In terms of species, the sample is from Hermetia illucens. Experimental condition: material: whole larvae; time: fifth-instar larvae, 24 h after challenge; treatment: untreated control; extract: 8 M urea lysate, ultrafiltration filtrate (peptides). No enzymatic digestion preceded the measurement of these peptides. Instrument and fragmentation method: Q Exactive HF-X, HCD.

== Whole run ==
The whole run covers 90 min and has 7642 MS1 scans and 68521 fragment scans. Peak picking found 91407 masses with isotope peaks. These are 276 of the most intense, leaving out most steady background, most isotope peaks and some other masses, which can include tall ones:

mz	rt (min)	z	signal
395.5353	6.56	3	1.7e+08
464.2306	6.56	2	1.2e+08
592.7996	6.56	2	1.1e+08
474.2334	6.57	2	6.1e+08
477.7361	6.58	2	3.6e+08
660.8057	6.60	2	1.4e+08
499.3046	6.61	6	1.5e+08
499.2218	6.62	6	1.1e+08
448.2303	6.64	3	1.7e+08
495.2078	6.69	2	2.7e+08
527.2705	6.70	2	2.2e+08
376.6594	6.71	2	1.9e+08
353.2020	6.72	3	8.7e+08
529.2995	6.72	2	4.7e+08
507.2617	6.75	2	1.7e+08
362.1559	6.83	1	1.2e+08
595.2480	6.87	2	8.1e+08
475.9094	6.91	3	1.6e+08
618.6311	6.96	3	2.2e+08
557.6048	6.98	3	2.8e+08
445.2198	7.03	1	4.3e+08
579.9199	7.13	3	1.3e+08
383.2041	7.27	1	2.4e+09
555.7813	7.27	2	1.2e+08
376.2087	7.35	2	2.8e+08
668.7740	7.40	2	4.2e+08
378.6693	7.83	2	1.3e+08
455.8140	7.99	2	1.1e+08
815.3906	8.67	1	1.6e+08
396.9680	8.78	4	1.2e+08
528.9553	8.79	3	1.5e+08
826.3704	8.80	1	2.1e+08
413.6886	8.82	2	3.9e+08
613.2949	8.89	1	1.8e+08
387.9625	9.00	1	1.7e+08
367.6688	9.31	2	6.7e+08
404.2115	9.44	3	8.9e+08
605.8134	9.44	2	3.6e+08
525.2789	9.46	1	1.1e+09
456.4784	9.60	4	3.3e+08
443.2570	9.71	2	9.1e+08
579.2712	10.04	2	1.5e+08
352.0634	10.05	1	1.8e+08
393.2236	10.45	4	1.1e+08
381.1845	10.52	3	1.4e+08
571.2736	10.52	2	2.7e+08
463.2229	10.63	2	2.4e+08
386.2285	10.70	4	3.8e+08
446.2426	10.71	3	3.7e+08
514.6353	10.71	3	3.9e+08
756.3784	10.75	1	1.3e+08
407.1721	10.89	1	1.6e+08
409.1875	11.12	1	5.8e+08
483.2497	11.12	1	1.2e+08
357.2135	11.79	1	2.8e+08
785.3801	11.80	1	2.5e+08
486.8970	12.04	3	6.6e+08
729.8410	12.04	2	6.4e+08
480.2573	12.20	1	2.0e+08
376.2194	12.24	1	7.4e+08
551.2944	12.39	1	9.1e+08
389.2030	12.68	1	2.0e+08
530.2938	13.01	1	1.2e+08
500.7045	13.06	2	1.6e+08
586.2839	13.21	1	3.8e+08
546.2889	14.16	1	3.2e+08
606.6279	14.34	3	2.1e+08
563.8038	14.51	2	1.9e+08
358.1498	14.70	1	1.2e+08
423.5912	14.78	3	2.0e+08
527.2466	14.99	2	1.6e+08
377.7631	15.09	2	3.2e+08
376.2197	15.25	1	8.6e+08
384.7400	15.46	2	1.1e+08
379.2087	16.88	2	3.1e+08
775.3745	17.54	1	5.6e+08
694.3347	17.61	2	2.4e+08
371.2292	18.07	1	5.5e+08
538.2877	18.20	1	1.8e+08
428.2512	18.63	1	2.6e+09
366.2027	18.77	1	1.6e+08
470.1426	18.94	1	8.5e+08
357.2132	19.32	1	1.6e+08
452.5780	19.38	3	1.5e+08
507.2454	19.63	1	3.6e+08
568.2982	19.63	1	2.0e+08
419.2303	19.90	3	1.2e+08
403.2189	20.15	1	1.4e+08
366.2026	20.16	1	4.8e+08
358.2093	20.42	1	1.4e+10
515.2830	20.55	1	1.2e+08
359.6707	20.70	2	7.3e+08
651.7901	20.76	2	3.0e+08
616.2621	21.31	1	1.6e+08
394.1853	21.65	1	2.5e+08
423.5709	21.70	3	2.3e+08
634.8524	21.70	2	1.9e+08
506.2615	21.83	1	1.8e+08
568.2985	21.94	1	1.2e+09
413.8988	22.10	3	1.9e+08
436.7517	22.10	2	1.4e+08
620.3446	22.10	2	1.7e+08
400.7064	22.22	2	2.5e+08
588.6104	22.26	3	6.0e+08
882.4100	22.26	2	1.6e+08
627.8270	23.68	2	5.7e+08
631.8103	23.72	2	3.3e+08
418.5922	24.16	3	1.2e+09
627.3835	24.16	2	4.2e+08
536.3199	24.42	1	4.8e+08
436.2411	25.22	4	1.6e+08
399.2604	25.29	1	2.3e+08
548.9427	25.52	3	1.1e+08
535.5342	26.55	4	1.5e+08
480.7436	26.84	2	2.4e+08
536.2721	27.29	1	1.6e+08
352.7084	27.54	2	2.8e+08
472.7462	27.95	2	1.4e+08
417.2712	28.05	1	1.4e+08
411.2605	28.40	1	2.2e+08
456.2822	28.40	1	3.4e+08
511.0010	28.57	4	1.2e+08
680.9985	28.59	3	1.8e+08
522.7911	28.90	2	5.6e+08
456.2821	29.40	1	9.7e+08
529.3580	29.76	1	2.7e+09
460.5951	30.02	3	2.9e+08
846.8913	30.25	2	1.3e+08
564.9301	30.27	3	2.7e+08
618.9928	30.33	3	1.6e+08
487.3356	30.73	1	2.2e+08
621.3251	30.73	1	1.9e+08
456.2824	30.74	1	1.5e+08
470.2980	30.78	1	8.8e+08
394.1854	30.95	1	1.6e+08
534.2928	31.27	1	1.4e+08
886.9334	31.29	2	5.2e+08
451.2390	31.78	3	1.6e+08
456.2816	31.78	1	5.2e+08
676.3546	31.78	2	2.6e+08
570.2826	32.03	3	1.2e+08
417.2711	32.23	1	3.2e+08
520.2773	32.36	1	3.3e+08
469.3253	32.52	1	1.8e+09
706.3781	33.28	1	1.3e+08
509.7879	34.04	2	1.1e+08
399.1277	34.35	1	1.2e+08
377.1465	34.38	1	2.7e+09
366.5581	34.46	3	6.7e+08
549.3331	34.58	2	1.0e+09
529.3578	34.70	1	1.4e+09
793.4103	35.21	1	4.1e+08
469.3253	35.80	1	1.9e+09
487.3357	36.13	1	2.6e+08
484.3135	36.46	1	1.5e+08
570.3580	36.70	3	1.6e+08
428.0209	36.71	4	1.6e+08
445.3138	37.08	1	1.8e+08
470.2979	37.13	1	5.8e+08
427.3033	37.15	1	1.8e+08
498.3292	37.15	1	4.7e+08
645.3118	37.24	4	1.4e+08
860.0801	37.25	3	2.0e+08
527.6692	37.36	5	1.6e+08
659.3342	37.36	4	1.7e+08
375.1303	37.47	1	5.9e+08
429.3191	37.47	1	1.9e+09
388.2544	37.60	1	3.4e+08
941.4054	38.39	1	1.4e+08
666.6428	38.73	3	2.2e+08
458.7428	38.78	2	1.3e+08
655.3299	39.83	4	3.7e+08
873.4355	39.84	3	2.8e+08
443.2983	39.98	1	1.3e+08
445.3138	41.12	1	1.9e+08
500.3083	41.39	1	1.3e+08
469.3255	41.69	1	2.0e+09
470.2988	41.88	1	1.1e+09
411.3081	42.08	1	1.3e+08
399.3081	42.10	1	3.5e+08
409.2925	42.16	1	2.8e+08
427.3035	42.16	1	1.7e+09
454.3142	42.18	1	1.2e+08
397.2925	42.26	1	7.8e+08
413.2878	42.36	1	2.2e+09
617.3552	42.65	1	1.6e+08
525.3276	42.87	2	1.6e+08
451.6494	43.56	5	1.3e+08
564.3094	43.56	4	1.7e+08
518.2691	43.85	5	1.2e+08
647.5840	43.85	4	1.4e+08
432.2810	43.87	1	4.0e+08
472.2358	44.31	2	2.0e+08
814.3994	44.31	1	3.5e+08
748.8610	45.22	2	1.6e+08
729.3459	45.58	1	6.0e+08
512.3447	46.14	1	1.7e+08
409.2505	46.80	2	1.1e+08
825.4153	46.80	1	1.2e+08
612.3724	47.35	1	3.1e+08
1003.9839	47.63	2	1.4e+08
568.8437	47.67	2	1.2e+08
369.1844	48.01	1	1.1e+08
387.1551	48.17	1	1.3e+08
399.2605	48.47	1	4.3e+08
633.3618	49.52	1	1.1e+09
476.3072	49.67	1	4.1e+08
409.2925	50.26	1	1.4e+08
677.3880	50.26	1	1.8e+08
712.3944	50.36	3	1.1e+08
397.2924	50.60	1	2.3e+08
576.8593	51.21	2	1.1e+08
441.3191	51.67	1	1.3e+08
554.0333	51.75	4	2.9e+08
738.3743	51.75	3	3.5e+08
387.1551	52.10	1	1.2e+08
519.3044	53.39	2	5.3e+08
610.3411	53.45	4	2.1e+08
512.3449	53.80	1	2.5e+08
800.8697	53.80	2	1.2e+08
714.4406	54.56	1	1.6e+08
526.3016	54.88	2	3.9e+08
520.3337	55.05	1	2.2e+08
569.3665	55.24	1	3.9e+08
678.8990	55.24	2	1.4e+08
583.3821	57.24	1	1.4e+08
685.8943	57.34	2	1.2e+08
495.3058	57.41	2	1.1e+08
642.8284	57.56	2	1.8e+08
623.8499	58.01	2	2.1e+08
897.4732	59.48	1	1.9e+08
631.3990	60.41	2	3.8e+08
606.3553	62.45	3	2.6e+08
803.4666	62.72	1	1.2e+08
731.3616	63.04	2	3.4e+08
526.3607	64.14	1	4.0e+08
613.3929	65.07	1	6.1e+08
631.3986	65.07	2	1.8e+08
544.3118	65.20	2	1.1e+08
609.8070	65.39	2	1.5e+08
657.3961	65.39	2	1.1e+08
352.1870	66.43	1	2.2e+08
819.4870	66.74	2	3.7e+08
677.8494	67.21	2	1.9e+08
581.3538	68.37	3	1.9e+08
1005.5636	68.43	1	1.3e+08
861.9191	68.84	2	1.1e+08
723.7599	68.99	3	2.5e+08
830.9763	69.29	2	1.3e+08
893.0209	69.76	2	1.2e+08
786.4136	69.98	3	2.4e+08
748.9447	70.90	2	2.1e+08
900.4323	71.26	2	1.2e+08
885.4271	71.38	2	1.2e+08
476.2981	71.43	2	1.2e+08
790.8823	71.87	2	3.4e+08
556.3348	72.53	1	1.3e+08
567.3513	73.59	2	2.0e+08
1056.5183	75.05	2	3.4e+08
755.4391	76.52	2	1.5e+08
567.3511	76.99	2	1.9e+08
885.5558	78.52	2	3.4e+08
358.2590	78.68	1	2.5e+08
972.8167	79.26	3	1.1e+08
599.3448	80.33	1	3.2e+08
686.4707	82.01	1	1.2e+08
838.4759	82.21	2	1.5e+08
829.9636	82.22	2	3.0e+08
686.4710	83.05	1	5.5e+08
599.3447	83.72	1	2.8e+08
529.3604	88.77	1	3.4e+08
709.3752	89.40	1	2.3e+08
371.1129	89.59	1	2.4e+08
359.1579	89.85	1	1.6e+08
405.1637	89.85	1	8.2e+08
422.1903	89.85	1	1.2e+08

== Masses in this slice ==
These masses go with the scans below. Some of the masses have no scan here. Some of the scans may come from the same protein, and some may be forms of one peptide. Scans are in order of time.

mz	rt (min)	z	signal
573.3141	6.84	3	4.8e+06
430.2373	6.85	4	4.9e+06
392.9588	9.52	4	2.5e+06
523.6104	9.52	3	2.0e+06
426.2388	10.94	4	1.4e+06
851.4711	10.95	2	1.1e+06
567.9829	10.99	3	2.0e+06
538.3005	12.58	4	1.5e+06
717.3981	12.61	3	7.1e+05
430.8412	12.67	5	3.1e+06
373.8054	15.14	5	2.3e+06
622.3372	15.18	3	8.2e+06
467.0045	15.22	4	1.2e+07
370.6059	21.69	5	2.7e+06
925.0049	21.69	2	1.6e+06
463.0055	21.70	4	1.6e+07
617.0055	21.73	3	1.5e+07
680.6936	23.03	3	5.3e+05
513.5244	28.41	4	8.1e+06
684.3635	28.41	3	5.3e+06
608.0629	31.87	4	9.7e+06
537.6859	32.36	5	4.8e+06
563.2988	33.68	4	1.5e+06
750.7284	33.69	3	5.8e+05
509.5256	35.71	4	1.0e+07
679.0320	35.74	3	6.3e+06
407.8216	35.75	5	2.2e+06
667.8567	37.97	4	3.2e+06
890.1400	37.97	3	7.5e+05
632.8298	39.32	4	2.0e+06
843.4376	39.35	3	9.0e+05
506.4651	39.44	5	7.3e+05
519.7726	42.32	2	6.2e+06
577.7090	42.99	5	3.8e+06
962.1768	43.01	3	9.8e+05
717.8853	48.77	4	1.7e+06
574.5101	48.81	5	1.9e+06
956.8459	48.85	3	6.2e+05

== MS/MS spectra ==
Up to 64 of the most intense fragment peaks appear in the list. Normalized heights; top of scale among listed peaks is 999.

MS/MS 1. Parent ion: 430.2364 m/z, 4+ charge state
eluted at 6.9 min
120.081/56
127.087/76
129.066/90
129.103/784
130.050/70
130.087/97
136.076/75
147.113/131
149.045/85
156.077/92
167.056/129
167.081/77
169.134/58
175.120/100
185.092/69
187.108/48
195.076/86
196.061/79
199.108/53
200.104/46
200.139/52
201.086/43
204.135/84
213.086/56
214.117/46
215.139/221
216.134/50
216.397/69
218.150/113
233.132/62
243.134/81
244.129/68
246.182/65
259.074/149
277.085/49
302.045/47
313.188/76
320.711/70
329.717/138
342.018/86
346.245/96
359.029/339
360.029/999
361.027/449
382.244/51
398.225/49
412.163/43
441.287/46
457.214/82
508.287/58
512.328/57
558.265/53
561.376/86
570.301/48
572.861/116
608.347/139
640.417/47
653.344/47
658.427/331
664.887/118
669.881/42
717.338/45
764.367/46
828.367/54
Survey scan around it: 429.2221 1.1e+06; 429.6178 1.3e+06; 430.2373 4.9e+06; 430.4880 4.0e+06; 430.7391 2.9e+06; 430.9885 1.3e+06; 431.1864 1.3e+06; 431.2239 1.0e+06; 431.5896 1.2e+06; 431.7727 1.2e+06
Explained peaks: 129.103: y1-H2O | 130.087: y1-NH3 | 147.113: y1 | 200.139: y2-H2O | 215.139: a2 | 218.150: y2 | 243.134: b2 | 313.188: internal PSK | 320.711: y6-H2O²⁺ | 329.717: y6²⁺ | 346.245: y3 | 457.214: internal GRNE | 561.376: y5 | 608.347: y11²⁺ | 640.417: y6-H2O | 658.427: y6 | 664.887: y12²⁺
Possible peptides:
1. LEM[Oxidation]IGRNETPSKKAK - 99%
Source protein: Myofilin (HERILL_LOCUS15006, A0A7R8V4S6)

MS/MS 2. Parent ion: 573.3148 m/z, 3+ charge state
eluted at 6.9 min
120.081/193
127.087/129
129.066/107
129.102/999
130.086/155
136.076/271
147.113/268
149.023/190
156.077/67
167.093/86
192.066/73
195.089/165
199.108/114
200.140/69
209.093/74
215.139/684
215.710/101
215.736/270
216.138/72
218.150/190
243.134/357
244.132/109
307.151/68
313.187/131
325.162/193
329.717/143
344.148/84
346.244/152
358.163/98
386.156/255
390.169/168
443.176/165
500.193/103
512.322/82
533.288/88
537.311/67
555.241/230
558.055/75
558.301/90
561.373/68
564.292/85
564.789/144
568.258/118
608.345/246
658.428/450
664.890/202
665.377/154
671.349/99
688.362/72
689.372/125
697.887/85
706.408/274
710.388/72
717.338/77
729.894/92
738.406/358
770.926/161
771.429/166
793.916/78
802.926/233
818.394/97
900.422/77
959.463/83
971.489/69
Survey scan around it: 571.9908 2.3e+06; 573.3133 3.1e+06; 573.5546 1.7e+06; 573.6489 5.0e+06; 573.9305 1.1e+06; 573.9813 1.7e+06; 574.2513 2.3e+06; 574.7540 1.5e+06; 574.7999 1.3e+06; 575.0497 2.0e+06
Same neutral mass as scan 1, at another charge and at about the same time. The peaks in common include scan 1's y1, y2, y3, y5, y6, y6²⁺, y11²⁺ and y12²⁺.
Explained peaks: 129.102: y1-H2O | 130.086: y1-NH3 | 147.113: y1 | 200.140: y2-H2O | 215.139: a2 | 218.150: y2 | 243.134: b2 | 313.187: internal PSK | 329.717: y6²⁺ | 346.244: y3 | 390.169: b3 | 512.322: internal PSKKA | 561.373: y5 | 608.345: y11²⁺ | 658.428: y6 | 664.890: y12²⁺ | 706.408: y13-CH4SO²⁺ | 729.894: y13-NH3²⁺ | 738.406: y13²⁺ | 770.926: y14-CH4SO²⁺ | 771.429: y14-CH4SO²⁺+i | 793.916: y14-H2O²⁺ | 802.926: y14²⁺ | 959.463: b8
Possible peptides:
1. LEM[Oxidation]IGRNETPSKKAK - 99%
Source protein: Myofilin (HERILL_LOCUS15006, A0A7R8V4S6)

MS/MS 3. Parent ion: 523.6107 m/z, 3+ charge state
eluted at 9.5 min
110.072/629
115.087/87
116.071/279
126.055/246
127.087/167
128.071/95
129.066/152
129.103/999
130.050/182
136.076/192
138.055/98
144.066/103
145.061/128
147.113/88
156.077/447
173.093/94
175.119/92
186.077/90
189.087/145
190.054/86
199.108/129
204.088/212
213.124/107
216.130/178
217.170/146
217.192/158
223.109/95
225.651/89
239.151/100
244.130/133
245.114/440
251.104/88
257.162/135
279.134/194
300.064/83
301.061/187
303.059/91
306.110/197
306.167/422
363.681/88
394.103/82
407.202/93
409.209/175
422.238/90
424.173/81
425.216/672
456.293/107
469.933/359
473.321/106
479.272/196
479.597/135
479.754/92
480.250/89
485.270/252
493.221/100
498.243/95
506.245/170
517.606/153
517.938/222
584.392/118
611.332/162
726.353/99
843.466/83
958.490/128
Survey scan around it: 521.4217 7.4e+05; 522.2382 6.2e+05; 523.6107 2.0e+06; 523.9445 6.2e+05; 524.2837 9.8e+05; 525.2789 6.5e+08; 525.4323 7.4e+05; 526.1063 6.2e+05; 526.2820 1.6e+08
Explained peaks: 110.072: imm H | 239.151: b2-NH3 | 306.167: y5²⁺ | 363.681: y6²⁺ | 422.238: b8²⁺ | 456.293: b4 | 479.754: b9²⁺ | 493.221: y9²⁺ | 498.243: y4 | 517.606: precursor-H2O³⁺ | 517.938: precursor-NH3³⁺ | 584.392: b5 | 611.332: y5 | 726.353: y6 | 843.466: b8 | 958.490: b9
Possible peptides:
1. VRSLKGSDDIRAHD - 90%
Source protein: Myofilin (HERILL_LOCUS15006, A0A7R8V4S6)

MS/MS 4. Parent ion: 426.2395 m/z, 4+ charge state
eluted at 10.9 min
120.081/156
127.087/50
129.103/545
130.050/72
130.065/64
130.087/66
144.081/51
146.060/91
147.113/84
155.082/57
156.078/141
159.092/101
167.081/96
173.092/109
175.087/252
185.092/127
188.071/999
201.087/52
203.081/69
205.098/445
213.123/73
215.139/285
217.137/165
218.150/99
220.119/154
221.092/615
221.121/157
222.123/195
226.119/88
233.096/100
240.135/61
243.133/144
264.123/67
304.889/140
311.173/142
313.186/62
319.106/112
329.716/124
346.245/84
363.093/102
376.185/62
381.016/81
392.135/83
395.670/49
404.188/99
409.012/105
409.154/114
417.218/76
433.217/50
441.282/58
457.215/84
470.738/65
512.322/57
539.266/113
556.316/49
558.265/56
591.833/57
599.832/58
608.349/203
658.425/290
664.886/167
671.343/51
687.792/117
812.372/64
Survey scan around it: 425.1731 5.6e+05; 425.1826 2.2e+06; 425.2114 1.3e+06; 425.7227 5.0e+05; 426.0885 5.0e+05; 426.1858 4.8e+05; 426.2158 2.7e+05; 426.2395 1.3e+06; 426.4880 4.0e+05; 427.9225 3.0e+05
Compared with scan 1, the neutral mass is about 15.99 Da lighter. Recurring here: scan 1's b2, y1, y2, y3, y6, y6²⁺, y11²⁺ and y12²⁺.
Explained peaks: 129.103: y1-H2O | 130.087: y1-NH3 | 147.113: y1 | 215.139: a2 | 218.150: y2 | 243.133: b2 | 329.716: y6²⁺ | 346.245: y3 | 599.832: y11-NH3²⁺ | 608.349: y11²⁺ | 658.425: y6 | 664.886: y12²⁺
Possible peptides:
1. LEMIGRNETPSKKAK - 99%
Source protein: Myofilin (HERILL_LOCUS15006, A0A7R8V4S6)

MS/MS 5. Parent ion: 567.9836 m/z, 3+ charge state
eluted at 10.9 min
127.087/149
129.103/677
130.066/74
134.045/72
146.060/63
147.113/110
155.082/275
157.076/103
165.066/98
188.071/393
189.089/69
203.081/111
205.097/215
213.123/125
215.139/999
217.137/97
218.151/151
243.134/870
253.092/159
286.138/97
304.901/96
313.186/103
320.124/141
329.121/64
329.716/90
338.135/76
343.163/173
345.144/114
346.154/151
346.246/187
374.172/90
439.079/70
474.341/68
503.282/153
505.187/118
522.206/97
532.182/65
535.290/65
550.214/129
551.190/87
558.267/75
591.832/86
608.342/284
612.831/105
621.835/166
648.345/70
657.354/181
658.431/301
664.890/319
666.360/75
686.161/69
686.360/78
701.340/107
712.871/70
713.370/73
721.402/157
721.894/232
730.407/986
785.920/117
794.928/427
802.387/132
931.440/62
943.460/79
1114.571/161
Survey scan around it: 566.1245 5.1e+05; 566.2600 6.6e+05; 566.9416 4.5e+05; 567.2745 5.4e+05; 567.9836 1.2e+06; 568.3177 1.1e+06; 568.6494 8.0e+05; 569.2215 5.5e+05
Same neutral mass as scan 4, in a different charge state and at about the same time. The peaks in common include scan 4's b2, y1, y2, y3, y6, y6²⁺, y11²⁺ and y12²⁺.
Explained peaks: 129.103: y1-H2O | 147.113: y1 | 215.139: a2 | 218.151: y2 | 243.134: b2 | 286.138: internal TPS | 313.186: internal PSK | 329.716: y6²⁺ | 345.144: internal NET | 346.246: y3 | 374.172: b3 | 474.341: y4 | 608.342: y11²⁺ | 658.431: y6 | 664.890: y12²⁺ | 721.402: y13-H2O²⁺ | 721.894: y13-NH3²⁺ | 730.407: y13²⁺ | 785.920: y14-H2O²⁺ | 794.928: y14²⁺ | 943.460: b8
Possible peptides:
1. LEMIGRNETPSKKAK - 99%
Source protein: Myofilin (HERILL_LOCUS15006, A0A7R8V4S6)

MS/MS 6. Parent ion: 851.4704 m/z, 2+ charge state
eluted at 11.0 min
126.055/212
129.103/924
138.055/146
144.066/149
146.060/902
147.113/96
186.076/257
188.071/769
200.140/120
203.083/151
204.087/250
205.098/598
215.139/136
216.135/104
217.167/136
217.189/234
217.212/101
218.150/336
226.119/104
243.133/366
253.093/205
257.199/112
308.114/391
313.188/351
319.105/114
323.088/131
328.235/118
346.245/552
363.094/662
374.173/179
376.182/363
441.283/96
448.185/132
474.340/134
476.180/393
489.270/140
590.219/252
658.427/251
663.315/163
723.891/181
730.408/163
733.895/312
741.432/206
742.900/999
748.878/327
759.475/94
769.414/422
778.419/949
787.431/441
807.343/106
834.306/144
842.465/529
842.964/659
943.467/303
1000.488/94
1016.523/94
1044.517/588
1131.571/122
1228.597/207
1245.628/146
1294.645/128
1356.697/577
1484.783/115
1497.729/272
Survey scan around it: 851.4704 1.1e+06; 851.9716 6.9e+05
Same neutral mass as scan 4, in a different charge state and at about the same time. Recurring here: that scan's b2, y1, y2, y3 and y6.
Explained peaks: 129.103: y1-H2O | 147.113: y1 | 200.140: y2-H2O | 215.139: a2 | 216.135: internal SK | 218.150: y2 | 243.133: b2 | 257.199: internal KK | 313.188: internal PSK | 328.235: y3-H2O | 346.245: y3 | 374.173: b3 | 441.283: internal PSKK | 474.340: y4 | 658.427: y6 | 730.408: y13²⁺ | 733.895: b13-H2O²⁺ | 742.900: b13²⁺ | 759.475: y7 | 769.414: b14-H2O²⁺ | 778.419: b14²⁺ | 842.465: precursor-H2O²⁺ | 842.964: precursor-NH3²⁺ | 943.467: b8 | 1016.523: a9 | 1044.517: b9 | 1228.597: b11 | 1356.697: b12 | 1484.783: b13
Possible peptides:
1. LEMIGRNETPSKKAK - 99%
Source protein: Myofilin (HERILL_LOCUS15006, A0A7R8V4S6)

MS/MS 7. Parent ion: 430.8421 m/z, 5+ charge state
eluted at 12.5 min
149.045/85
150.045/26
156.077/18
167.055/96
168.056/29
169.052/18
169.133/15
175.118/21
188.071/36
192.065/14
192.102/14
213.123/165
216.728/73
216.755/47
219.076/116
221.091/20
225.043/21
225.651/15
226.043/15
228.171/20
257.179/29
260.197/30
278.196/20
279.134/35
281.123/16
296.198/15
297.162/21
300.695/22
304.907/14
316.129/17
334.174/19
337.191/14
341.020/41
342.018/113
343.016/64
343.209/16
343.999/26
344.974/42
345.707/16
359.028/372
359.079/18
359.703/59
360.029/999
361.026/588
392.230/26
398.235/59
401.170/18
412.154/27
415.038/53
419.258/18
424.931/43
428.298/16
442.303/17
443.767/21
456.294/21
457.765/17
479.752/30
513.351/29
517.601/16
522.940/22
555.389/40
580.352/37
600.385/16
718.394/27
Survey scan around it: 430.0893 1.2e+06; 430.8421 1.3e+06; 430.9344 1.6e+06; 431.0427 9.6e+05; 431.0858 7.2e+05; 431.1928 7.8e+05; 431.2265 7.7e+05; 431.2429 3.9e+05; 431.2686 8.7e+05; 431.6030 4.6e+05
Explained peaks: 175.118: y1 | 257.179: y4²⁺ | 300.695: y5²⁺ | 343.209: b3 | 398.235: y10³⁺ | 428.298: a4 | 456.294: b4 | 479.752: b9²⁺ | 513.351: y4 | 517.601: b14³⁺ | 522.940: y14³⁺ | 600.385: y5 | 718.394: b13²⁺
Possible peptides:
1. VRSLKGSDDIRAHDSPKIR - 90%
Source protein: Myofilin (HERILL_LOCUS15006, A0A7R8V4S6)

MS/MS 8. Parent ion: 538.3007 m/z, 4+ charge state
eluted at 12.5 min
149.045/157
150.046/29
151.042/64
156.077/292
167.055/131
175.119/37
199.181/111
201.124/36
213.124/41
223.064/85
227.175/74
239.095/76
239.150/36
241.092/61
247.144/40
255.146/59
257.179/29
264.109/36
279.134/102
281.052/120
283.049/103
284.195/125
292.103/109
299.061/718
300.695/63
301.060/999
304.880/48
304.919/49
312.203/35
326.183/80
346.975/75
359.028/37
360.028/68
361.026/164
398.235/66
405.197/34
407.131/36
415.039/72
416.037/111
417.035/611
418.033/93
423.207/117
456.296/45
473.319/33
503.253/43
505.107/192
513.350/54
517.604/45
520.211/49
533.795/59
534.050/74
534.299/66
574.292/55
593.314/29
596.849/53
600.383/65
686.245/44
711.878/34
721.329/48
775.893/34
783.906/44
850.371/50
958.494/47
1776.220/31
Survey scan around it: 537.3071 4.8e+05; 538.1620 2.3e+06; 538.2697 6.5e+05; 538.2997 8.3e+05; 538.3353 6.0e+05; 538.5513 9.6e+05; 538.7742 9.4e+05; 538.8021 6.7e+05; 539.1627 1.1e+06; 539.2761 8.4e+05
Same neutral mass as scan 7, in a different charge state and at about the same time. The peaks in common include that scan's b4, b14³⁺, y1, y4, y4²⁺, y5, y5²⁺ and y10³⁺.
Explained peaks: 175.119: y1 | 239.150: b2-NH3 | 257.179: y4²⁺ | 300.695: y5²⁺ | 312.203: b6-H2O²⁺ | 326.183: b3-NH3 | 398.235: y10³⁺ | 456.296: b4 | 513.350: y4 | 517.604: b14³⁺ | 533.795: precursor-H2O⁴⁺ | 534.050: precursor-H2O⁴⁺+i | 534.299: precursor-H2O⁴⁺+2i | 596.849: y10²⁺ | 600.383: y5 | 711.878: y12²⁺ | 783.906: y14²⁺ | 958.494: b9
Possible peptides:
1. VRSLKGSDDIRAHDSPKIR - 90%
Source protein: Myofilin (HERILL_LOCUS15006, A0A7R8V4S6)

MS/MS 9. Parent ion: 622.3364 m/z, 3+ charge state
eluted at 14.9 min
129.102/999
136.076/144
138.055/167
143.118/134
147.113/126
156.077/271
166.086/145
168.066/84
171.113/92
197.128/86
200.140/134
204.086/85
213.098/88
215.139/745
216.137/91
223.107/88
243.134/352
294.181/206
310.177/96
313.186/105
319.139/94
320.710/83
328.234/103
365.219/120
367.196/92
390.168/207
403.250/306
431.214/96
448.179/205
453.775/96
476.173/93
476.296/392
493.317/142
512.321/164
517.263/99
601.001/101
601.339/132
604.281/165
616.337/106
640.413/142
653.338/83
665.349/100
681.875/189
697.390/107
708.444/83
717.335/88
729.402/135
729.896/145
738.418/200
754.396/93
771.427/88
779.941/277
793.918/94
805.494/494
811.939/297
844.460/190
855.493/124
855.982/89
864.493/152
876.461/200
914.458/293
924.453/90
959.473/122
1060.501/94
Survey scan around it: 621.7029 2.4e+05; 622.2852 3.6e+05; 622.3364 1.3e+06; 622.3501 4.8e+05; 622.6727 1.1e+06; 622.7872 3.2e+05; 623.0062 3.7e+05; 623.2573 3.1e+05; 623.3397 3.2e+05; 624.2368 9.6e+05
Relative to scan 2, this peptide measures about 147.06 Da heavier. Shared peaks include that scan's b2, b3 and b8. Shifted by that mass: that scan's y1 to 294.181 (y2 here), y2 to 365.219 (y3 here), y3 to 493.317 (y4 here), y5 to 708.444 (y6 here), y6 to 805.494 (y7 here).
Explained peaks: 143.118: internal IG-CO | 166.086: y1 | 171.113: internal IG | 200.140: internal KA | 215.139: a2 | 243.134: b2 | 294.181: y2 | 313.186: internal PSK | 328.234: internal KKA | 365.219: y3 | 390.168: b3 | 403.250: y7²⁺ | 453.775: y8²⁺ | 493.317: y4 | 512.321: internal PSKKA | 601.001: precursor-CH4SO³⁺ | 601.339: precursor-CH4SO³⁺+i | 616.337: precursor-H2O³⁺ | 640.413: internal PSKKAK | 681.875: y12²⁺ | 708.444: y6 | 738.418: y13²⁺ | 779.941: y14-CH4SO²⁺ | 805.494: y7 | 811.939: y14²⁺ | 844.460: y15-CH4SO²⁺ | 876.461: y15²⁺ | 959.473: b8 | 1060.501: b9
Possible peptides:
1. LEM[Oxidation]IGRNETPSKKAKF - 99%
Source protein: Myofilin (HERILL_LOCUS15006, A0A7R8V4S6)

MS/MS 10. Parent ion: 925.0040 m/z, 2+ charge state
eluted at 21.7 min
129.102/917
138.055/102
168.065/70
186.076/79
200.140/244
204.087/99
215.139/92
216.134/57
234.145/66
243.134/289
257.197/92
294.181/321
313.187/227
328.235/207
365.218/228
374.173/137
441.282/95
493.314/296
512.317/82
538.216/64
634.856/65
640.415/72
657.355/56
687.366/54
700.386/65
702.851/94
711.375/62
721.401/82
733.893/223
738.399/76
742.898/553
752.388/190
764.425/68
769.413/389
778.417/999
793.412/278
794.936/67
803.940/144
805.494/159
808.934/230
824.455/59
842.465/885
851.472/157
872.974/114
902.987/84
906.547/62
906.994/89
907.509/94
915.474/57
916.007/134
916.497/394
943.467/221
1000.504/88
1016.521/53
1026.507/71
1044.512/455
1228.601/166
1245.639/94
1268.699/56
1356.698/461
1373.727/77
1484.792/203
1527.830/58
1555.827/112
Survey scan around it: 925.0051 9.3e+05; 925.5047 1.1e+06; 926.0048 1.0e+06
Relative to scan 9, the neutral mass is about 15.99 Da lighter. Recurring here: scan 9's b2, y2, y3, y4 and y7. Moved by the same mass, divided by the ion's charge: scan 9's b3 to 374.173, b8 to 943.467, b9 to 1044.512, y14²⁺ to 803.940.
Explained peaks: 200.140: internal KA | 215.139: a2 | 216.134: internal SK | 243.134: b2 | 257.197: internal KK | 294.181: y2 | 313.187: internal PSK | 328.235: internal KKA | 365.218: y3 | 374.173: b3 | 441.282: internal PSKK | 493.314: y4 | 512.317: internal PSKKA | 640.415: internal PSKKAK | 700.386: b6 | 733.893: b13-H2O²⁺ | 742.898: b13²⁺ | 769.413: b14-H2O²⁺ | 778.417: b14²⁺ | 794.936: y14-H2O²⁺ | 803.940: y14²⁺ | 805.494: y7 | 842.465: b15²⁺ | 906.547: y8 | 915.474: a8 | 916.007: precursor-H2O²⁺ | 916.497: precursor-NH3²⁺ | 943.467: b8 | 1016.521: a9 | 1026.507: b9-H2O | 1044.512: b9 | 1228.601: b11 | 1356.698: b12 | 1484.792: b13 | 1527.830: a14 | 1555.827: b14
Possible peptides:
1. LEMIGRNETPSKKAKF - 99%
Source protein: Myofilin (HERILL_LOCUS15006, A0A7R8V4S6)

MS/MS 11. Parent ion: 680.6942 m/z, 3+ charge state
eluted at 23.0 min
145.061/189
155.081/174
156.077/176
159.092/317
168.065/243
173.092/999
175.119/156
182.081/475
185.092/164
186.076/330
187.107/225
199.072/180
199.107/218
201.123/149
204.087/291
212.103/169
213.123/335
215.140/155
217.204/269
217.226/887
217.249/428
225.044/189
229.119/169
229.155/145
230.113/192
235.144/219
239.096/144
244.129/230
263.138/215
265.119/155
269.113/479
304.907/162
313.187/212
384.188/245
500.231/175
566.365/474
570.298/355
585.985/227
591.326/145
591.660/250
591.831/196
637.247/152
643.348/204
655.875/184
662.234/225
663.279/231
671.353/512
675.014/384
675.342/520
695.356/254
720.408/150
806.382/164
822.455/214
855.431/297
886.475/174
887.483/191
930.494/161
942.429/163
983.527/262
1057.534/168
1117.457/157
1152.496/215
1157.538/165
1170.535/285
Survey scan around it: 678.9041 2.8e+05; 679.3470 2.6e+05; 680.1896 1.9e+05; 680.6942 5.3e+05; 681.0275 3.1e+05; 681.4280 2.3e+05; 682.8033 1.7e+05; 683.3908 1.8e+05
Explained peaks: 159.092: imm W | 182.081: y1 | 269.113: y2 | 313.187: internal PSK | 570.298: b5 | 591.831: b11²⁺ | 643.348: a6 | 655.875: b12²⁺ | 671.353: b6 | 675.014: precursor-NH3³⁺ | 720.408: b13-H2O²⁺ | 822.455: b14²⁺ | 855.431: b8 | 886.475: b15²⁺ | 983.527: b9 | 1057.534: y8
Possible peptides:
1. IGRNETPSKKAKFWQSY - 99%
Source protein: Myofilin (HERILL_LOCUS15006, A0A7R8V4S6)

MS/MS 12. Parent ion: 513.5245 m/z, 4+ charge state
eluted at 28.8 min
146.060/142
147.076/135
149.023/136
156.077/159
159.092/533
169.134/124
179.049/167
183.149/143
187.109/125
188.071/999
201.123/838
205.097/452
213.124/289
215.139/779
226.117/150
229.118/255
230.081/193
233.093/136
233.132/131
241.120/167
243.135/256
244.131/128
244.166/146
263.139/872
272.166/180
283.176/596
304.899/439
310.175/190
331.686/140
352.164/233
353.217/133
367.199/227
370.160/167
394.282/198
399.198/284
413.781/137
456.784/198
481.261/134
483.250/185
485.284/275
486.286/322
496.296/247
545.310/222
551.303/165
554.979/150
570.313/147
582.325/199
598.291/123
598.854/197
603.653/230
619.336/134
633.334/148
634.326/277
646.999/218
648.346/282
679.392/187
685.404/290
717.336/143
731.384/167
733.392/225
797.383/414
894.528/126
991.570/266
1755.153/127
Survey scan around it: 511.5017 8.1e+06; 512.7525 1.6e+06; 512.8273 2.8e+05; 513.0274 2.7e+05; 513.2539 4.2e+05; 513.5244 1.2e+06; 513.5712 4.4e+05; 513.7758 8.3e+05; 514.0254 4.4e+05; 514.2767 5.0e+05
Against scan 9, the neutral mass is about 186.08 Da heavier. Shared peaks include that scan's b2. Moved by the same mass: scan 9's y1 to 352.164 (y2 here), y3 to 551.303 (y4 here), y4 to 679.392 (y5 here), y6 to 894.528 (y7 here), y7 to 991.570 (y8 here).
Explained peaks: 159.092: imm W | 205.097: y1 | 215.139: a2 | 243.135: b2 | 331.686: y5-NH3²⁺ | 352.164: y2 | 496.296: y8²⁺ | 551.303: y4 | 603.653: y15³⁺ | 679.392: y5 | 894.528: y7 | 991.570: y8
Possible peptides:
1. LEM[Oxidation]IGRNETPSKKAKFW - 90%
Source protein: Myofilin (HERILL_LOCUS15006, A0A7R8V4S6)

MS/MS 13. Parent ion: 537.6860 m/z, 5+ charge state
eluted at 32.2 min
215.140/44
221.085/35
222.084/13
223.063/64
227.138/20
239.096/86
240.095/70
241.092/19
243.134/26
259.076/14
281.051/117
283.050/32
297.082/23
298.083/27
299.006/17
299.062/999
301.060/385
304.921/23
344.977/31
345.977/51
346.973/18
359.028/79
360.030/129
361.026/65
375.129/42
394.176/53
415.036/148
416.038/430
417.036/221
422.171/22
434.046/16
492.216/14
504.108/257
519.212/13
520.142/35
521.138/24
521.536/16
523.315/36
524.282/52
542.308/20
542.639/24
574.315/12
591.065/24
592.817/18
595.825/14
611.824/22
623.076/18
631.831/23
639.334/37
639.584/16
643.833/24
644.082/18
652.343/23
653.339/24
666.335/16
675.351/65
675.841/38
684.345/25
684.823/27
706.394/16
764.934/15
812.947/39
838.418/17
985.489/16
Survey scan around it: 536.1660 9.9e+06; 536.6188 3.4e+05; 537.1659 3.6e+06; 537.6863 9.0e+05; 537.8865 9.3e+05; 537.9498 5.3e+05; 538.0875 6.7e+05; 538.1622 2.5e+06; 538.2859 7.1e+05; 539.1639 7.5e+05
Against scan 12, this peptide measures about 633.32 Da heavier. The peaks in common include that scan's b2. Moved by the same mass, divided by the ion's charge: scan 12's y1 to 838.418 (y6 here), y2 to 985.489 (y7 here), y8²⁺ to 812.947 (y13²⁺ here).
Explained peaks: 215.140: a2 | 243.134: b2 | 524.282: y4 | 542.308: y13³⁺ | 542.639: y13³⁺+i | 592.817: y9²⁺ | 652.343: y5 | 812.947: y13²⁺ | 838.418: y6 | 985.489: y7
Possible peptides:
1. LEM[Oxidation]IGRNETPSKKAKFWQSYVR - 90%
Source protein: Myofilin (HERILL_LOCUS15006, A0A7R8V4S6)

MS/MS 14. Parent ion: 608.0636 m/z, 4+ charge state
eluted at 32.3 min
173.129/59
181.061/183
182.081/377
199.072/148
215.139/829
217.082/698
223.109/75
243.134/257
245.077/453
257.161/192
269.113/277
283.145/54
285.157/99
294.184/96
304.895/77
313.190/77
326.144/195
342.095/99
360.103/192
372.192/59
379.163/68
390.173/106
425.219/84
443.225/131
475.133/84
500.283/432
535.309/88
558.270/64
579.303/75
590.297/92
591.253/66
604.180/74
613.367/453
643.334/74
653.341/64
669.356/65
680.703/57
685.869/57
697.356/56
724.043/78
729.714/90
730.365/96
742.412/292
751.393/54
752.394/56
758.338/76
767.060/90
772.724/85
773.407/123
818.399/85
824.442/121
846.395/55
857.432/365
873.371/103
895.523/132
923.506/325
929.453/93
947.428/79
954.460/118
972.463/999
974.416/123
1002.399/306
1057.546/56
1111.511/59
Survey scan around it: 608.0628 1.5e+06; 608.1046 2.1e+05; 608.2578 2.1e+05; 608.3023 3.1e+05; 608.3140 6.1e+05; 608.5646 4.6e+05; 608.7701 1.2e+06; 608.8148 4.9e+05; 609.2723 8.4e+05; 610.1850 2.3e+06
Compared with scan 12, this peptide measures about 378.16 Da heavier. Shared peaks include that scan's b2. Shifted by that mass, divided by the ion's charge: scan 12's y4 to 929.453 (y7 here), y5 to 1057.546 (y8 here), y15³⁺ to 729.714 (y18³⁺ here).
Explained peaks: 182.081: y1 | 215.139: a2 | 243.134: b2 | 269.113: y2 | 379.163: y3-H2O | 390.173: b3 | 680.703: y17³⁺ | 729.714: y18³⁺ | 772.724: y19³⁺ | 857.432: y14²⁺ | 929.453: y7 | 1057.546: y8
Possible peptides:
1. LEM[Oxidation]IGRNETPSKKAKFWQSY - 90%
Source protein: Myofilin (HERILL_LOCUS15006, A0A7R8V4S6)

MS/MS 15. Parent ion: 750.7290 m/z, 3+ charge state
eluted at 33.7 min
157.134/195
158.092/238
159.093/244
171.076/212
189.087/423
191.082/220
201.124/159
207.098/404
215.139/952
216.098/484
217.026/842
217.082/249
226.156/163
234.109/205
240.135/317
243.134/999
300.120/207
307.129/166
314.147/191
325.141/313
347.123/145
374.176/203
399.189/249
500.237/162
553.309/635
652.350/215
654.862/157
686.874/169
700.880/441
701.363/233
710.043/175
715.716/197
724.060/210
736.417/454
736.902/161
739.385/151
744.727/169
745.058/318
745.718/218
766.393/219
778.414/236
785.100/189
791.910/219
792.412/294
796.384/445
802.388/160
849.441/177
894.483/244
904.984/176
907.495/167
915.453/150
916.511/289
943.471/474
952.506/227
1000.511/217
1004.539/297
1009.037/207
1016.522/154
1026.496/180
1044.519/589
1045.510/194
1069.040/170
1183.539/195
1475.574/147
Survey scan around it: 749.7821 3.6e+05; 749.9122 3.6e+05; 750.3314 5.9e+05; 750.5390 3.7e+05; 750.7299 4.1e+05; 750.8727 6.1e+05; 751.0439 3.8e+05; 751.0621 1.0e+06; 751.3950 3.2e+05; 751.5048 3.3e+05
Against scan 10, the neutral mass is about 401.17 Da heavier. The peaks in common include scan 10's b2, b3, b8, b9 and b14²⁺. Shifted by that mass, divided by the ion's charge: that scan's y3 to 766.393 (y6 here), y4 to 894.483 (y7 here), y14²⁺ to 1004.539 (y17²⁺ here).
Explained peaks: 159.093: imm W | 215.139: a2 | 216.098: y2-H2O | 217.082: y2-NH3 | 234.109: y2 | 243.134: b2 | 374.176: b3 | 744.727: precursor-H2O³⁺ | 745.058: precursor-NH3³⁺ | 766.393: y6 | 778.414: b14²⁺ | 894.483: y7 | 907.495: b16-NH3²⁺ | 943.471: b8 | 1000.511: b17-NH3²⁺ | 1004.539: y17²⁺ | 1009.037: b17²⁺ | 1016.522: a9 | 1026.496: b9-H2O | 1044.519: b9 | 1069.040: y18²⁺
Possible peptides:
1. LEMIGRNETPSKKAKFWQS - 99%
Source protein: Myofilin (HERILL_LOCUS15006, A0A7R8V4S6)

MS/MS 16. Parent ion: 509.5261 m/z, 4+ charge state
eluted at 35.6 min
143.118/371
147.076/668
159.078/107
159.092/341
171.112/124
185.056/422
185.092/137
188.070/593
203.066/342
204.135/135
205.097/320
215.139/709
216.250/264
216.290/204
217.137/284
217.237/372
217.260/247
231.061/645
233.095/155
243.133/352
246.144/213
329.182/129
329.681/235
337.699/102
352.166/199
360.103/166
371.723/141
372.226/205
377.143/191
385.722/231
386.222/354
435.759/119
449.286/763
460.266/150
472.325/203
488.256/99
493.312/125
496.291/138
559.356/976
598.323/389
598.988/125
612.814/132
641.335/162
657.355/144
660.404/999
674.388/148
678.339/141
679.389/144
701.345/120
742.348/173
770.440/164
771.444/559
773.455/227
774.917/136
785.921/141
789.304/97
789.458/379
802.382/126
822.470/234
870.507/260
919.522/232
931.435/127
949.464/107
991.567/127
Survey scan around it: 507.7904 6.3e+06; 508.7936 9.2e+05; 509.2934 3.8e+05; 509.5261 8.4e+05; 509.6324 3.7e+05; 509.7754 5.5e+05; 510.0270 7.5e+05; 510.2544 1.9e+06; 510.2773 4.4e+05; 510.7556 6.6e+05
Against scan 12, the neutral mass is about 15.99 Da lighter. Recurring here: that scan's b2, y1, y2, y5, y8 and y8²⁺. Shifted by that mass, divided by the ion's charge: that scan's y15³⁺ to 598.323.
Explained peaks: 159.092: imm W | 205.097: y1 | 215.139: a2 | 243.133: b2 | 352.166: y2 | 496.291: y8²⁺ | 598.323: y15³⁺ | 641.335: y16³⁺ | 679.389: y5 | 774.917: y13²⁺ | 991.567: y8
Possible peptides:
1. LEMIGRNETPSKKAKFW - 90%
Source protein: Myofilin (HERILL_LOCUS15006, A0A7R8V4S6)

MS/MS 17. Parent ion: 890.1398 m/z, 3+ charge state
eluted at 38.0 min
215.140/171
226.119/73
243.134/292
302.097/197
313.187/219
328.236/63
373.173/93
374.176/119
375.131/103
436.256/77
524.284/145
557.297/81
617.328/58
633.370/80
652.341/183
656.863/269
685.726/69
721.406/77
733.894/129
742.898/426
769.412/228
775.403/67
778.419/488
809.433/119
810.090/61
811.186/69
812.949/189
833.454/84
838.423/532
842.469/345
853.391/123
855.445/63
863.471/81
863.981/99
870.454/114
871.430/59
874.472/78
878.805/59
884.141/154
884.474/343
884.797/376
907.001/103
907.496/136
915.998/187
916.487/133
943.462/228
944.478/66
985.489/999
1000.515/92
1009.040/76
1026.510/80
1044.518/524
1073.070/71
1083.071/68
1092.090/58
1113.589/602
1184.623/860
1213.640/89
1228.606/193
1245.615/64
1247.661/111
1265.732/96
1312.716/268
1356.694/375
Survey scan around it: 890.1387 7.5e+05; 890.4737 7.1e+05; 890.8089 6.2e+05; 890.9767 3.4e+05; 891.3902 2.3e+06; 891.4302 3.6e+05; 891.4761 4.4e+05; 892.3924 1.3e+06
Compared with scan 13, the neutral mass is about 16.00 Da lighter. Shared peaks include that scan's b2, y4, y5, y6, y7 and y13²⁺.
Explained peaks: 215.140: a2 | 243.134: b2 | 313.187: internal PSK | 328.236: internal KKA | 374.176: b3 | 524.284: y4 | 557.297: y8²⁺ | 652.341: y5 | 656.863: y10²⁺ | 733.894: b13-H2O²⁺ | 742.898: b13²⁺ | 769.412: b14-H2O²⁺ | 778.419: b14²⁺ | 809.433: y20³⁺ | 812.949: y13²⁺ | 833.454: b15-H2O²⁺ | 838.423: y6 | 842.469: b15²⁺ | 863.471: y14²⁺ | 863.981: y14²⁺+i | 884.141: precursor-H2O³⁺ | 884.474: precursor-NH3³⁺ | 907.001: b16-H2O²⁺ | 907.496: b16-NH3²⁺ | 915.998: b16²⁺ | 943.462: b8 | 985.489: y7 | 1000.515: b17-NH3²⁺ | 1009.040: b17²⁺ | 1026.510: b9-H2O | 1044.518: b9 | 1073.070: b18²⁺ | 1083.071: y18-NH3²⁺ | 1113.589: y8 | 1184.623: y9 | 1213.640: y20²⁺ | 1228.606: b11 | 1247.661: b21²⁺ | 1312.716: y10 | 1356.694: b12
Possible peptides:
1. LEMIGRNETPSKKAKFWQSYVR - 99%
Source protein: Myofilin (HERILL_LOCUS15006, A0A7R8V4S6)

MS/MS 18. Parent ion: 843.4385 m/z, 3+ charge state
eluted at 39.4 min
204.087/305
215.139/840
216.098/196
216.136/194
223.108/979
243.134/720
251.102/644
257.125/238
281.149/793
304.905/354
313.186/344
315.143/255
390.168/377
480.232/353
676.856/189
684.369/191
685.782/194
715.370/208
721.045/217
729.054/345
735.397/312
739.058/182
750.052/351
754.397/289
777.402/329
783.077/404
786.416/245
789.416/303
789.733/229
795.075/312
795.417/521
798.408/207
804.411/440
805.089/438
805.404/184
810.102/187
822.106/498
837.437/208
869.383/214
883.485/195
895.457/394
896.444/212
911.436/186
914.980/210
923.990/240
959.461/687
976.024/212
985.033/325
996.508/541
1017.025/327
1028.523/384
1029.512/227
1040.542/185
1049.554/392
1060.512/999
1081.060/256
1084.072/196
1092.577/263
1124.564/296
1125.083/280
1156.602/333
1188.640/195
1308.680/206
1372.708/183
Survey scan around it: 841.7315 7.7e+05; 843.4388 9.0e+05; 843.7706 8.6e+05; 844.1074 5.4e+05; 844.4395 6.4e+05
Against scan 14, this peptide measures about 99.07 Da heavier. Shared peaks include that scan's b2 and b3. Moved by the same mass: scan 14's y1 to 281.149 (y2 here), y7 to 1028.523 (y8 here), y8 to 1156.602 (y9 here).
Explained peaks: 215.139: a2 | 243.134: b2 | 281.149: y2 | 313.186: internal PSK | 390.168: b3 | 480.232: b8²⁺ | 777.402: b14-H2O²⁺ | 786.416: b14²⁺ | 822.106: precursor-CH4SO³⁺ | 837.437: precursor-H2O³⁺ | 895.457: b8-CH4SO | 914.980: b16-H2O²⁺ | 923.990: b16²⁺ | 959.461: b8 | 976.024: y16-H2O²⁺ | 985.033: y16²⁺ | 996.508: b9-CH4SO | 1017.025: b17²⁺ | 1028.523: y8 | 1060.512: b9 | 1081.060: b18²⁺ | 1124.564: b19²⁺ | 1156.602: y9 | 1372.708: b12
Possible peptides:
1. LEM[Oxidation]IGRNETPSKKAKFWQSYV - 99%
Source protein: Myofilin (HERILL_LOCUS15006, A0A7R8V4S6)

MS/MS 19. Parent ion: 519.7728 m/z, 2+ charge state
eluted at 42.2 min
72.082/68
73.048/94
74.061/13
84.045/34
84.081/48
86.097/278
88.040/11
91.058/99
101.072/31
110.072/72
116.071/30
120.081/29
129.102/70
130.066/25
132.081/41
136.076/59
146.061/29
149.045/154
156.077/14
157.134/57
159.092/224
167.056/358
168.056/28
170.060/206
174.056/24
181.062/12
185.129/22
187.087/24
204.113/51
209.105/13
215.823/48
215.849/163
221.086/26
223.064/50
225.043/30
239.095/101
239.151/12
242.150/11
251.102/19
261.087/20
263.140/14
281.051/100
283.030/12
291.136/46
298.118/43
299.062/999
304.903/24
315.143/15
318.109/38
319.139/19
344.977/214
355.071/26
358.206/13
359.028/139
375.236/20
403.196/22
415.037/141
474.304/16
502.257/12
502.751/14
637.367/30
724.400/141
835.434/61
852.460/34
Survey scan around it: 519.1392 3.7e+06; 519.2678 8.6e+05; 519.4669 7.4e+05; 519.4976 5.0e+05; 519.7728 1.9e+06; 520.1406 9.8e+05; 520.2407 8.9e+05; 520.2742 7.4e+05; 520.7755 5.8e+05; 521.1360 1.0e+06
Explained peaks: 72.082: imm V | 84.045: imm Q-NH3 | 86.097: imm L/I | 101.072: imm Q | 136.076: imm Y | 159.092: imm W | 298.118: b2-NH3 | 315.143: b2 | 358.206: y3-NH3 | 375.236: y3 | 474.304: y4 | 637.367: y5 | 724.400: y6 | 835.434: y7-NH3 | 852.460: y7
Possible peptides:
1. WQSYVRSL - 99%
Source protein: Myofilin (HERILL_LOCUS15006, A0A7R8V4S6)

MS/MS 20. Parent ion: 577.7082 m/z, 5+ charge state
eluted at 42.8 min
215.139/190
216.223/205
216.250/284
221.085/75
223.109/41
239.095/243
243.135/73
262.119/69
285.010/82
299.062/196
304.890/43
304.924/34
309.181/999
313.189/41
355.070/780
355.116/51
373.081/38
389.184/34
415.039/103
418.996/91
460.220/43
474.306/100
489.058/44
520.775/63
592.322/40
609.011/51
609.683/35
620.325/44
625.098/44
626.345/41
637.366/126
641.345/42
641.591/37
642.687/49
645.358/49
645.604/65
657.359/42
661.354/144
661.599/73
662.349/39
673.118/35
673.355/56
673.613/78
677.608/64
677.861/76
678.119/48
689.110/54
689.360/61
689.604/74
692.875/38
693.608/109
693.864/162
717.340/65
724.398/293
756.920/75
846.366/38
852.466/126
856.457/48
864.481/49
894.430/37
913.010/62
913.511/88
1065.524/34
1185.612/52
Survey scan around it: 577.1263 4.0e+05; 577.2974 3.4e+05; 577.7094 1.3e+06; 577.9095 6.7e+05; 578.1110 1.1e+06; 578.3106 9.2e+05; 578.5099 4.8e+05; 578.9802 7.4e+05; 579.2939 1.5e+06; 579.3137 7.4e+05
Against scan 13, this peptide measures about 200.11 Da heavier. The peaks in common include that scan's b2. Shifted by that mass, divided by the ion's charge: that scan's y4 to 724.398 (y6 here), y5 to 852.466 (y7 here), y7 to 1185.612 (y9 here), y9²⁺ to 692.875 (y11²⁺ here), y13²⁺ to 913.010 (y15²⁺ here).
Explained peaks: 215.139: a2 | 243.135: b2 | 474.306: y4 | 609.011: y15³⁺ | 637.366: y5 | 642.687: y16³⁺ | 657.359: y10²⁺ | 692.875: y11²⁺ | 724.398: y6 | 756.920: y12²⁺ | 852.466: y7 | 864.481: y14²⁺ | 913.010: y15²⁺ | 913.511: y15²⁺+i | 1185.612: y9
Possible peptides:
1. LEM[Oxidation]IGRNETPSKKAKFWQSYVRSL - 99%
Source protein: Myofilin (HERILL_LOCUS15006, A0A7R8V4S6)

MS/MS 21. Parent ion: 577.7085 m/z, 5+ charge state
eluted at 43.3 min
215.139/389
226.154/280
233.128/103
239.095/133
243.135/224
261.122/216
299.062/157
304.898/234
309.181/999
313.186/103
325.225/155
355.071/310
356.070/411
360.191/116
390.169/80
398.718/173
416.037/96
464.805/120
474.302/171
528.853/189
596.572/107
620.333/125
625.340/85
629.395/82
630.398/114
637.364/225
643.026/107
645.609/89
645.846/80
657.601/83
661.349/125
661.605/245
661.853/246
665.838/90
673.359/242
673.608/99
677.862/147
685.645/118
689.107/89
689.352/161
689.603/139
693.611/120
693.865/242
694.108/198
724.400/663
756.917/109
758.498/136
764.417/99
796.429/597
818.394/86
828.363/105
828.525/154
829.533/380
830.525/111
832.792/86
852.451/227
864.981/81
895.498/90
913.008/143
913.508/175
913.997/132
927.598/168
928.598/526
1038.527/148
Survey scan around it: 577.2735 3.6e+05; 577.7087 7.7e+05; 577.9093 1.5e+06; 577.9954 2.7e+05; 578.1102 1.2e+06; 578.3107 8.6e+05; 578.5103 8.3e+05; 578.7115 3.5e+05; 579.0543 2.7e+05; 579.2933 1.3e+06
Same precursor as scan 20. Shared peaks include that scan's b2, y4, y5, y6, y7, y12²⁺ and y15²⁺.
Explained peaks: 215.139: a2 | 243.135: b2 | 313.186: internal PSK | 390.169: b3 | 474.302: y4 | 620.333: y5-NH3 | 637.364: y5 | 724.400: y6 | 756.917: y12²⁺ | 852.451: y7 | 913.008: y15²⁺ | 913.508: y15²⁺+i | 1038.527: y8
Possible peptides:
1. LEM[Oxidation]IGRNETPSKKAKFWQSYVRSL - 90%
Source protein: Myofilin (HERILL_LOCUS15006, A0A7R8V4S6)

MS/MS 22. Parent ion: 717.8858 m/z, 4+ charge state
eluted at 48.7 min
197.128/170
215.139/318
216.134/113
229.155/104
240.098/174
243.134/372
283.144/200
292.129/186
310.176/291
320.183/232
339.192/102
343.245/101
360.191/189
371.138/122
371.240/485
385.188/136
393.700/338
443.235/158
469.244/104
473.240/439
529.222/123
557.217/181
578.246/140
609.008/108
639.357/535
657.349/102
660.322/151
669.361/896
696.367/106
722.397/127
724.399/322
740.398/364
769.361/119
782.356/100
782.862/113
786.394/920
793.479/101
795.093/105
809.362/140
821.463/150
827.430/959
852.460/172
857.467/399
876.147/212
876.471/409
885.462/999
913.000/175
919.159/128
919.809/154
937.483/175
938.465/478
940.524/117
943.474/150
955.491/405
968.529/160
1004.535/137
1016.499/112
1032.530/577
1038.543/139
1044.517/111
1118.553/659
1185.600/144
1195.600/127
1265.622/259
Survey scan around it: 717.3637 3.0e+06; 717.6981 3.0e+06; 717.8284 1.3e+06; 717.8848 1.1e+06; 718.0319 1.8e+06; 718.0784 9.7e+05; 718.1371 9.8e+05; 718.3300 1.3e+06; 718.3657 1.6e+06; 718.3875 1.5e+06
Against scan 20, this peptide measures about 15.99 Da lighter. Recurring here: scan 20's b2, y6, y7, y9, y10²⁺, y15²⁺ and y15³⁺.
Explained peaks: 215.139: a2 | 243.134: b2 | 310.176: y5-H2O²⁺ | 469.244: b4-H2O | 609.008: y15³⁺ | 657.349: y10²⁺ | 724.399: y6 | 852.460: y7 | 876.147: y22³⁺ | 913.000: y15²⁺ | 919.159: y23³⁺ | 943.474: b8 | 1038.543: y8 | 1044.517: b9 | 1185.600: y9
Possible peptides:
1. LEMIGRNETPSKKAKFWQSYVRSL - 90%
Source protein: Myofilin (HERILL_LOCUS15006, A0A7R8V4S6)

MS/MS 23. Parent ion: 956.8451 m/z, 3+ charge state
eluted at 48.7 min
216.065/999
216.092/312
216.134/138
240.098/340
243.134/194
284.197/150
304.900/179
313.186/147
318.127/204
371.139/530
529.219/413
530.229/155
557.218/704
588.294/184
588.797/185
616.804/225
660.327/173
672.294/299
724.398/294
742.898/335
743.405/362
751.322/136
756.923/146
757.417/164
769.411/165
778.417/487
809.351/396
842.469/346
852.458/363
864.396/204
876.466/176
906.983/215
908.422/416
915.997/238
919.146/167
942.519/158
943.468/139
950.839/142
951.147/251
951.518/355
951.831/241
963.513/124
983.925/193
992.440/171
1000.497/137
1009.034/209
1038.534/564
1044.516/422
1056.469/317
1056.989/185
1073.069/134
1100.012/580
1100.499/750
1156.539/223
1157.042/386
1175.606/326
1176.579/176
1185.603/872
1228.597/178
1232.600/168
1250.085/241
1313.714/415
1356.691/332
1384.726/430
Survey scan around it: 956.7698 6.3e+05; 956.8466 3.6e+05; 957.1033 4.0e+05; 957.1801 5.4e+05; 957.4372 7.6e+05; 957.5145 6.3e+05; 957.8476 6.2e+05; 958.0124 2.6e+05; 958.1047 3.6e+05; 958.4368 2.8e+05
The same neutral mass as scan 22, in a different charge state and at about the same time. The peaks in common include that scan's b2, b8, b9, y6, y7, y8, y9 and y23³⁺.
Explained peaks: 243.134: b2 | 313.186: internal PSK | 724.398: y6 | 742.898: b13²⁺ | 743.405: b13²⁺+i | 756.923: y12²⁺ | 769.411: b14-H2O²⁺ | 778.417: b14²⁺ | 842.469: b15²⁺ | 852.458: y7 | 906.983: b16-H2O²⁺ | 915.997: b16²⁺ | 919.146: y23³⁺ | 943.468: b8 | 950.839: precursor-H2O³⁺ | 1009.034: b17²⁺ | 1038.534: y8 | 1044.516: b9 | 1073.069: b18²⁺ | 1185.603: y9 | 1228.597: b11 | 1313.714: y10 | 1356.691: b12 | 1384.726: y11
Possible peptides:
1. LEMIGRNETPSKKAKFWQSYVRSL - 90%
Source protein: Myofilin (HERILL_LOCUS15006, A0A7R8V4S6)

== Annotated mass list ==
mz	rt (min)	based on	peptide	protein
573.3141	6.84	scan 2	LEM[Oxidation]IGRNETPSKKAK	Myofilin (A0A7R8V4S6)
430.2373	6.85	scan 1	LEM[Oxidation]IGRNETPSKKAK	Myofilin (A0A7R8V4S6)
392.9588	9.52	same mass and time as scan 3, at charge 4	VRSLKGSDDIRAHD	Myofilin (A0A7R8V4S6)
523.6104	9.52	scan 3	VRSLKGSDDIRAHD	Myofilin (A0A7R8V4S6)
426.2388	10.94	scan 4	LEMIGRNETPSKKAK	Myofilin (A0A7R8V4S6)
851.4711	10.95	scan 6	LEMIGRNETPSKKAK	Myofilin (A0A7R8V4S6)
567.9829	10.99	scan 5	LEMIGRNETPSKKAK	Myofilin (A0A7R8V4S6)
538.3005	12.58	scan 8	VRSLKGSDDIRAHDSPKIR	Myofilin (A0A7R8V4S6)
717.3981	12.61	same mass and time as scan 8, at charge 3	VRSLKGSDDIRAHDSPKIR	Myofilin (A0A7R8V4S6)
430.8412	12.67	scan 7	VRSLKGSDDIRAHDSPKIR	Myofilin (A0A7R8V4S6)
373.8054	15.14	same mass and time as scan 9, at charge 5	LEM[Oxidation]IGRNETPSKKAKF	Myofilin (A0A7R8V4S6)
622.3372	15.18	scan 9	LEM[Oxidation]IGRNETPSKKAKF	Myofilin (A0A7R8V4S6)
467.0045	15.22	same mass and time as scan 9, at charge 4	LEM[Oxidation]IGRNETPSKKAKF	Myofilin (A0A7R8V4S6)
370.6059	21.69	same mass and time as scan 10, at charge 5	LEMIGRNETPSKKAKF	Myofilin (A0A7R8V4S6)
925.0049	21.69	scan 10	LEMIGRNETPSKKAKF	Myofilin (A0A7R8V4S6)
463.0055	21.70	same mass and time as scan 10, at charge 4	LEMIGRNETPSKKAKF	Myofilin (A0A7R8V4S6)
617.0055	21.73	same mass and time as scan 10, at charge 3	LEMIGRNETPSKKAKF	Myofilin (A0A7R8V4S6)
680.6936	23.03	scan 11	IGRNETPSKKAKFWQSY	Myofilin (A0A7R8V4S6)
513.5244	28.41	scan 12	LEM[Oxidation]IGRNETPSKKAKFW	Myofilin (A0A7R8V4S6)
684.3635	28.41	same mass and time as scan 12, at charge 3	LEM[Oxidation]IGRNETPSKKAKFW	Myofilin (A0A7R8V4S6)
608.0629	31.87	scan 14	LEM[Oxidation]IGRNETPSKKAKFWQSY	Myofilin (A0A7R8V4S6)
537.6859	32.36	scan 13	LEM[Oxidation]IGRNETPSKKAKFWQSYVR	Myofilin (A0A7R8V4S6)
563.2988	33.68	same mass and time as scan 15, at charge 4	LEMIGRNETPSKKAKFWQS	Myofilin (A0A7R8V4S6)
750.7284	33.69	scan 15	LEMIGRNETPSKKAKFWQS	Myofilin (A0A7R8V4S6)
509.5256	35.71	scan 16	LEMIGRNETPSKKAKFW	Myofilin (A0A7R8V4S6)
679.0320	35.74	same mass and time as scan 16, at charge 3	LEMIGRNETPSKKAKFW	Myofilin (A0A7R8V4S6)
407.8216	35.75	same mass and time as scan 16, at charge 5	LEMIGRNETPSKKAKFW	Myofilin (A0A7R8V4S6)
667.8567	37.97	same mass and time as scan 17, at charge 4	LEMIGRNETPSKKAKFWQSYVR	Myofilin (A0A7R8V4S6)
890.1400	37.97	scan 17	LEMIGRNETPSKKAKFWQSYVR	Myofilin (A0A7R8V4S6)
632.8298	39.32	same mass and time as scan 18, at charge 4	LEM[Oxidation]IGRNETPSKKAKFWQSYV	Myofilin (A0A7R8V4S6)
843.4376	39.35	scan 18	LEM[Oxidation]IGRNETPSKKAKFWQSYV	Myofilin (A0A7R8V4S6)
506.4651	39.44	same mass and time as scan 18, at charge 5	LEM[Oxidation]IGRNETPSKKAKFWQSYV	Myofilin (A0A7R8V4S6)
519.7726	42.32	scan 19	WQSYVRSL	Myofilin (A0A7R8V4S6)
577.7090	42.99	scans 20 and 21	LEM[Oxidation]IGRNETPSKKAKFWQSYVRSL	Myofilin (A0A7R8V4S6)
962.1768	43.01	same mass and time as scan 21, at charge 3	LEM[Oxidation]IGRNETPSKKAKFWQSYVRSL	Myofilin (A0A7R8V4S6)
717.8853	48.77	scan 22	LEMIGRNETPSKKAKFWQSYVRSL	Myofilin (A0A7R8V4S6)
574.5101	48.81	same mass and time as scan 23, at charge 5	LEMIGRNETPSKKAKFWQSYVRSL	Myofilin (A0A7R8V4S6)
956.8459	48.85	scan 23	LEMIGRNETPSKKAKFWQSYVRSL	Myofilin (A0A7R8V4S6)

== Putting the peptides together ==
- Scans 1, 2, 3, 4, 5, 6, 7, 8, 9, 10, 11, 12, 13, 14, 15, 16, 17, 18, 19, 20, 21, 22 and 23: 12 peptides of Myofilin (HERILL_LOCUS15006, A0A7R8V4S6). These scans cover residues 6-44 of its 345 residues.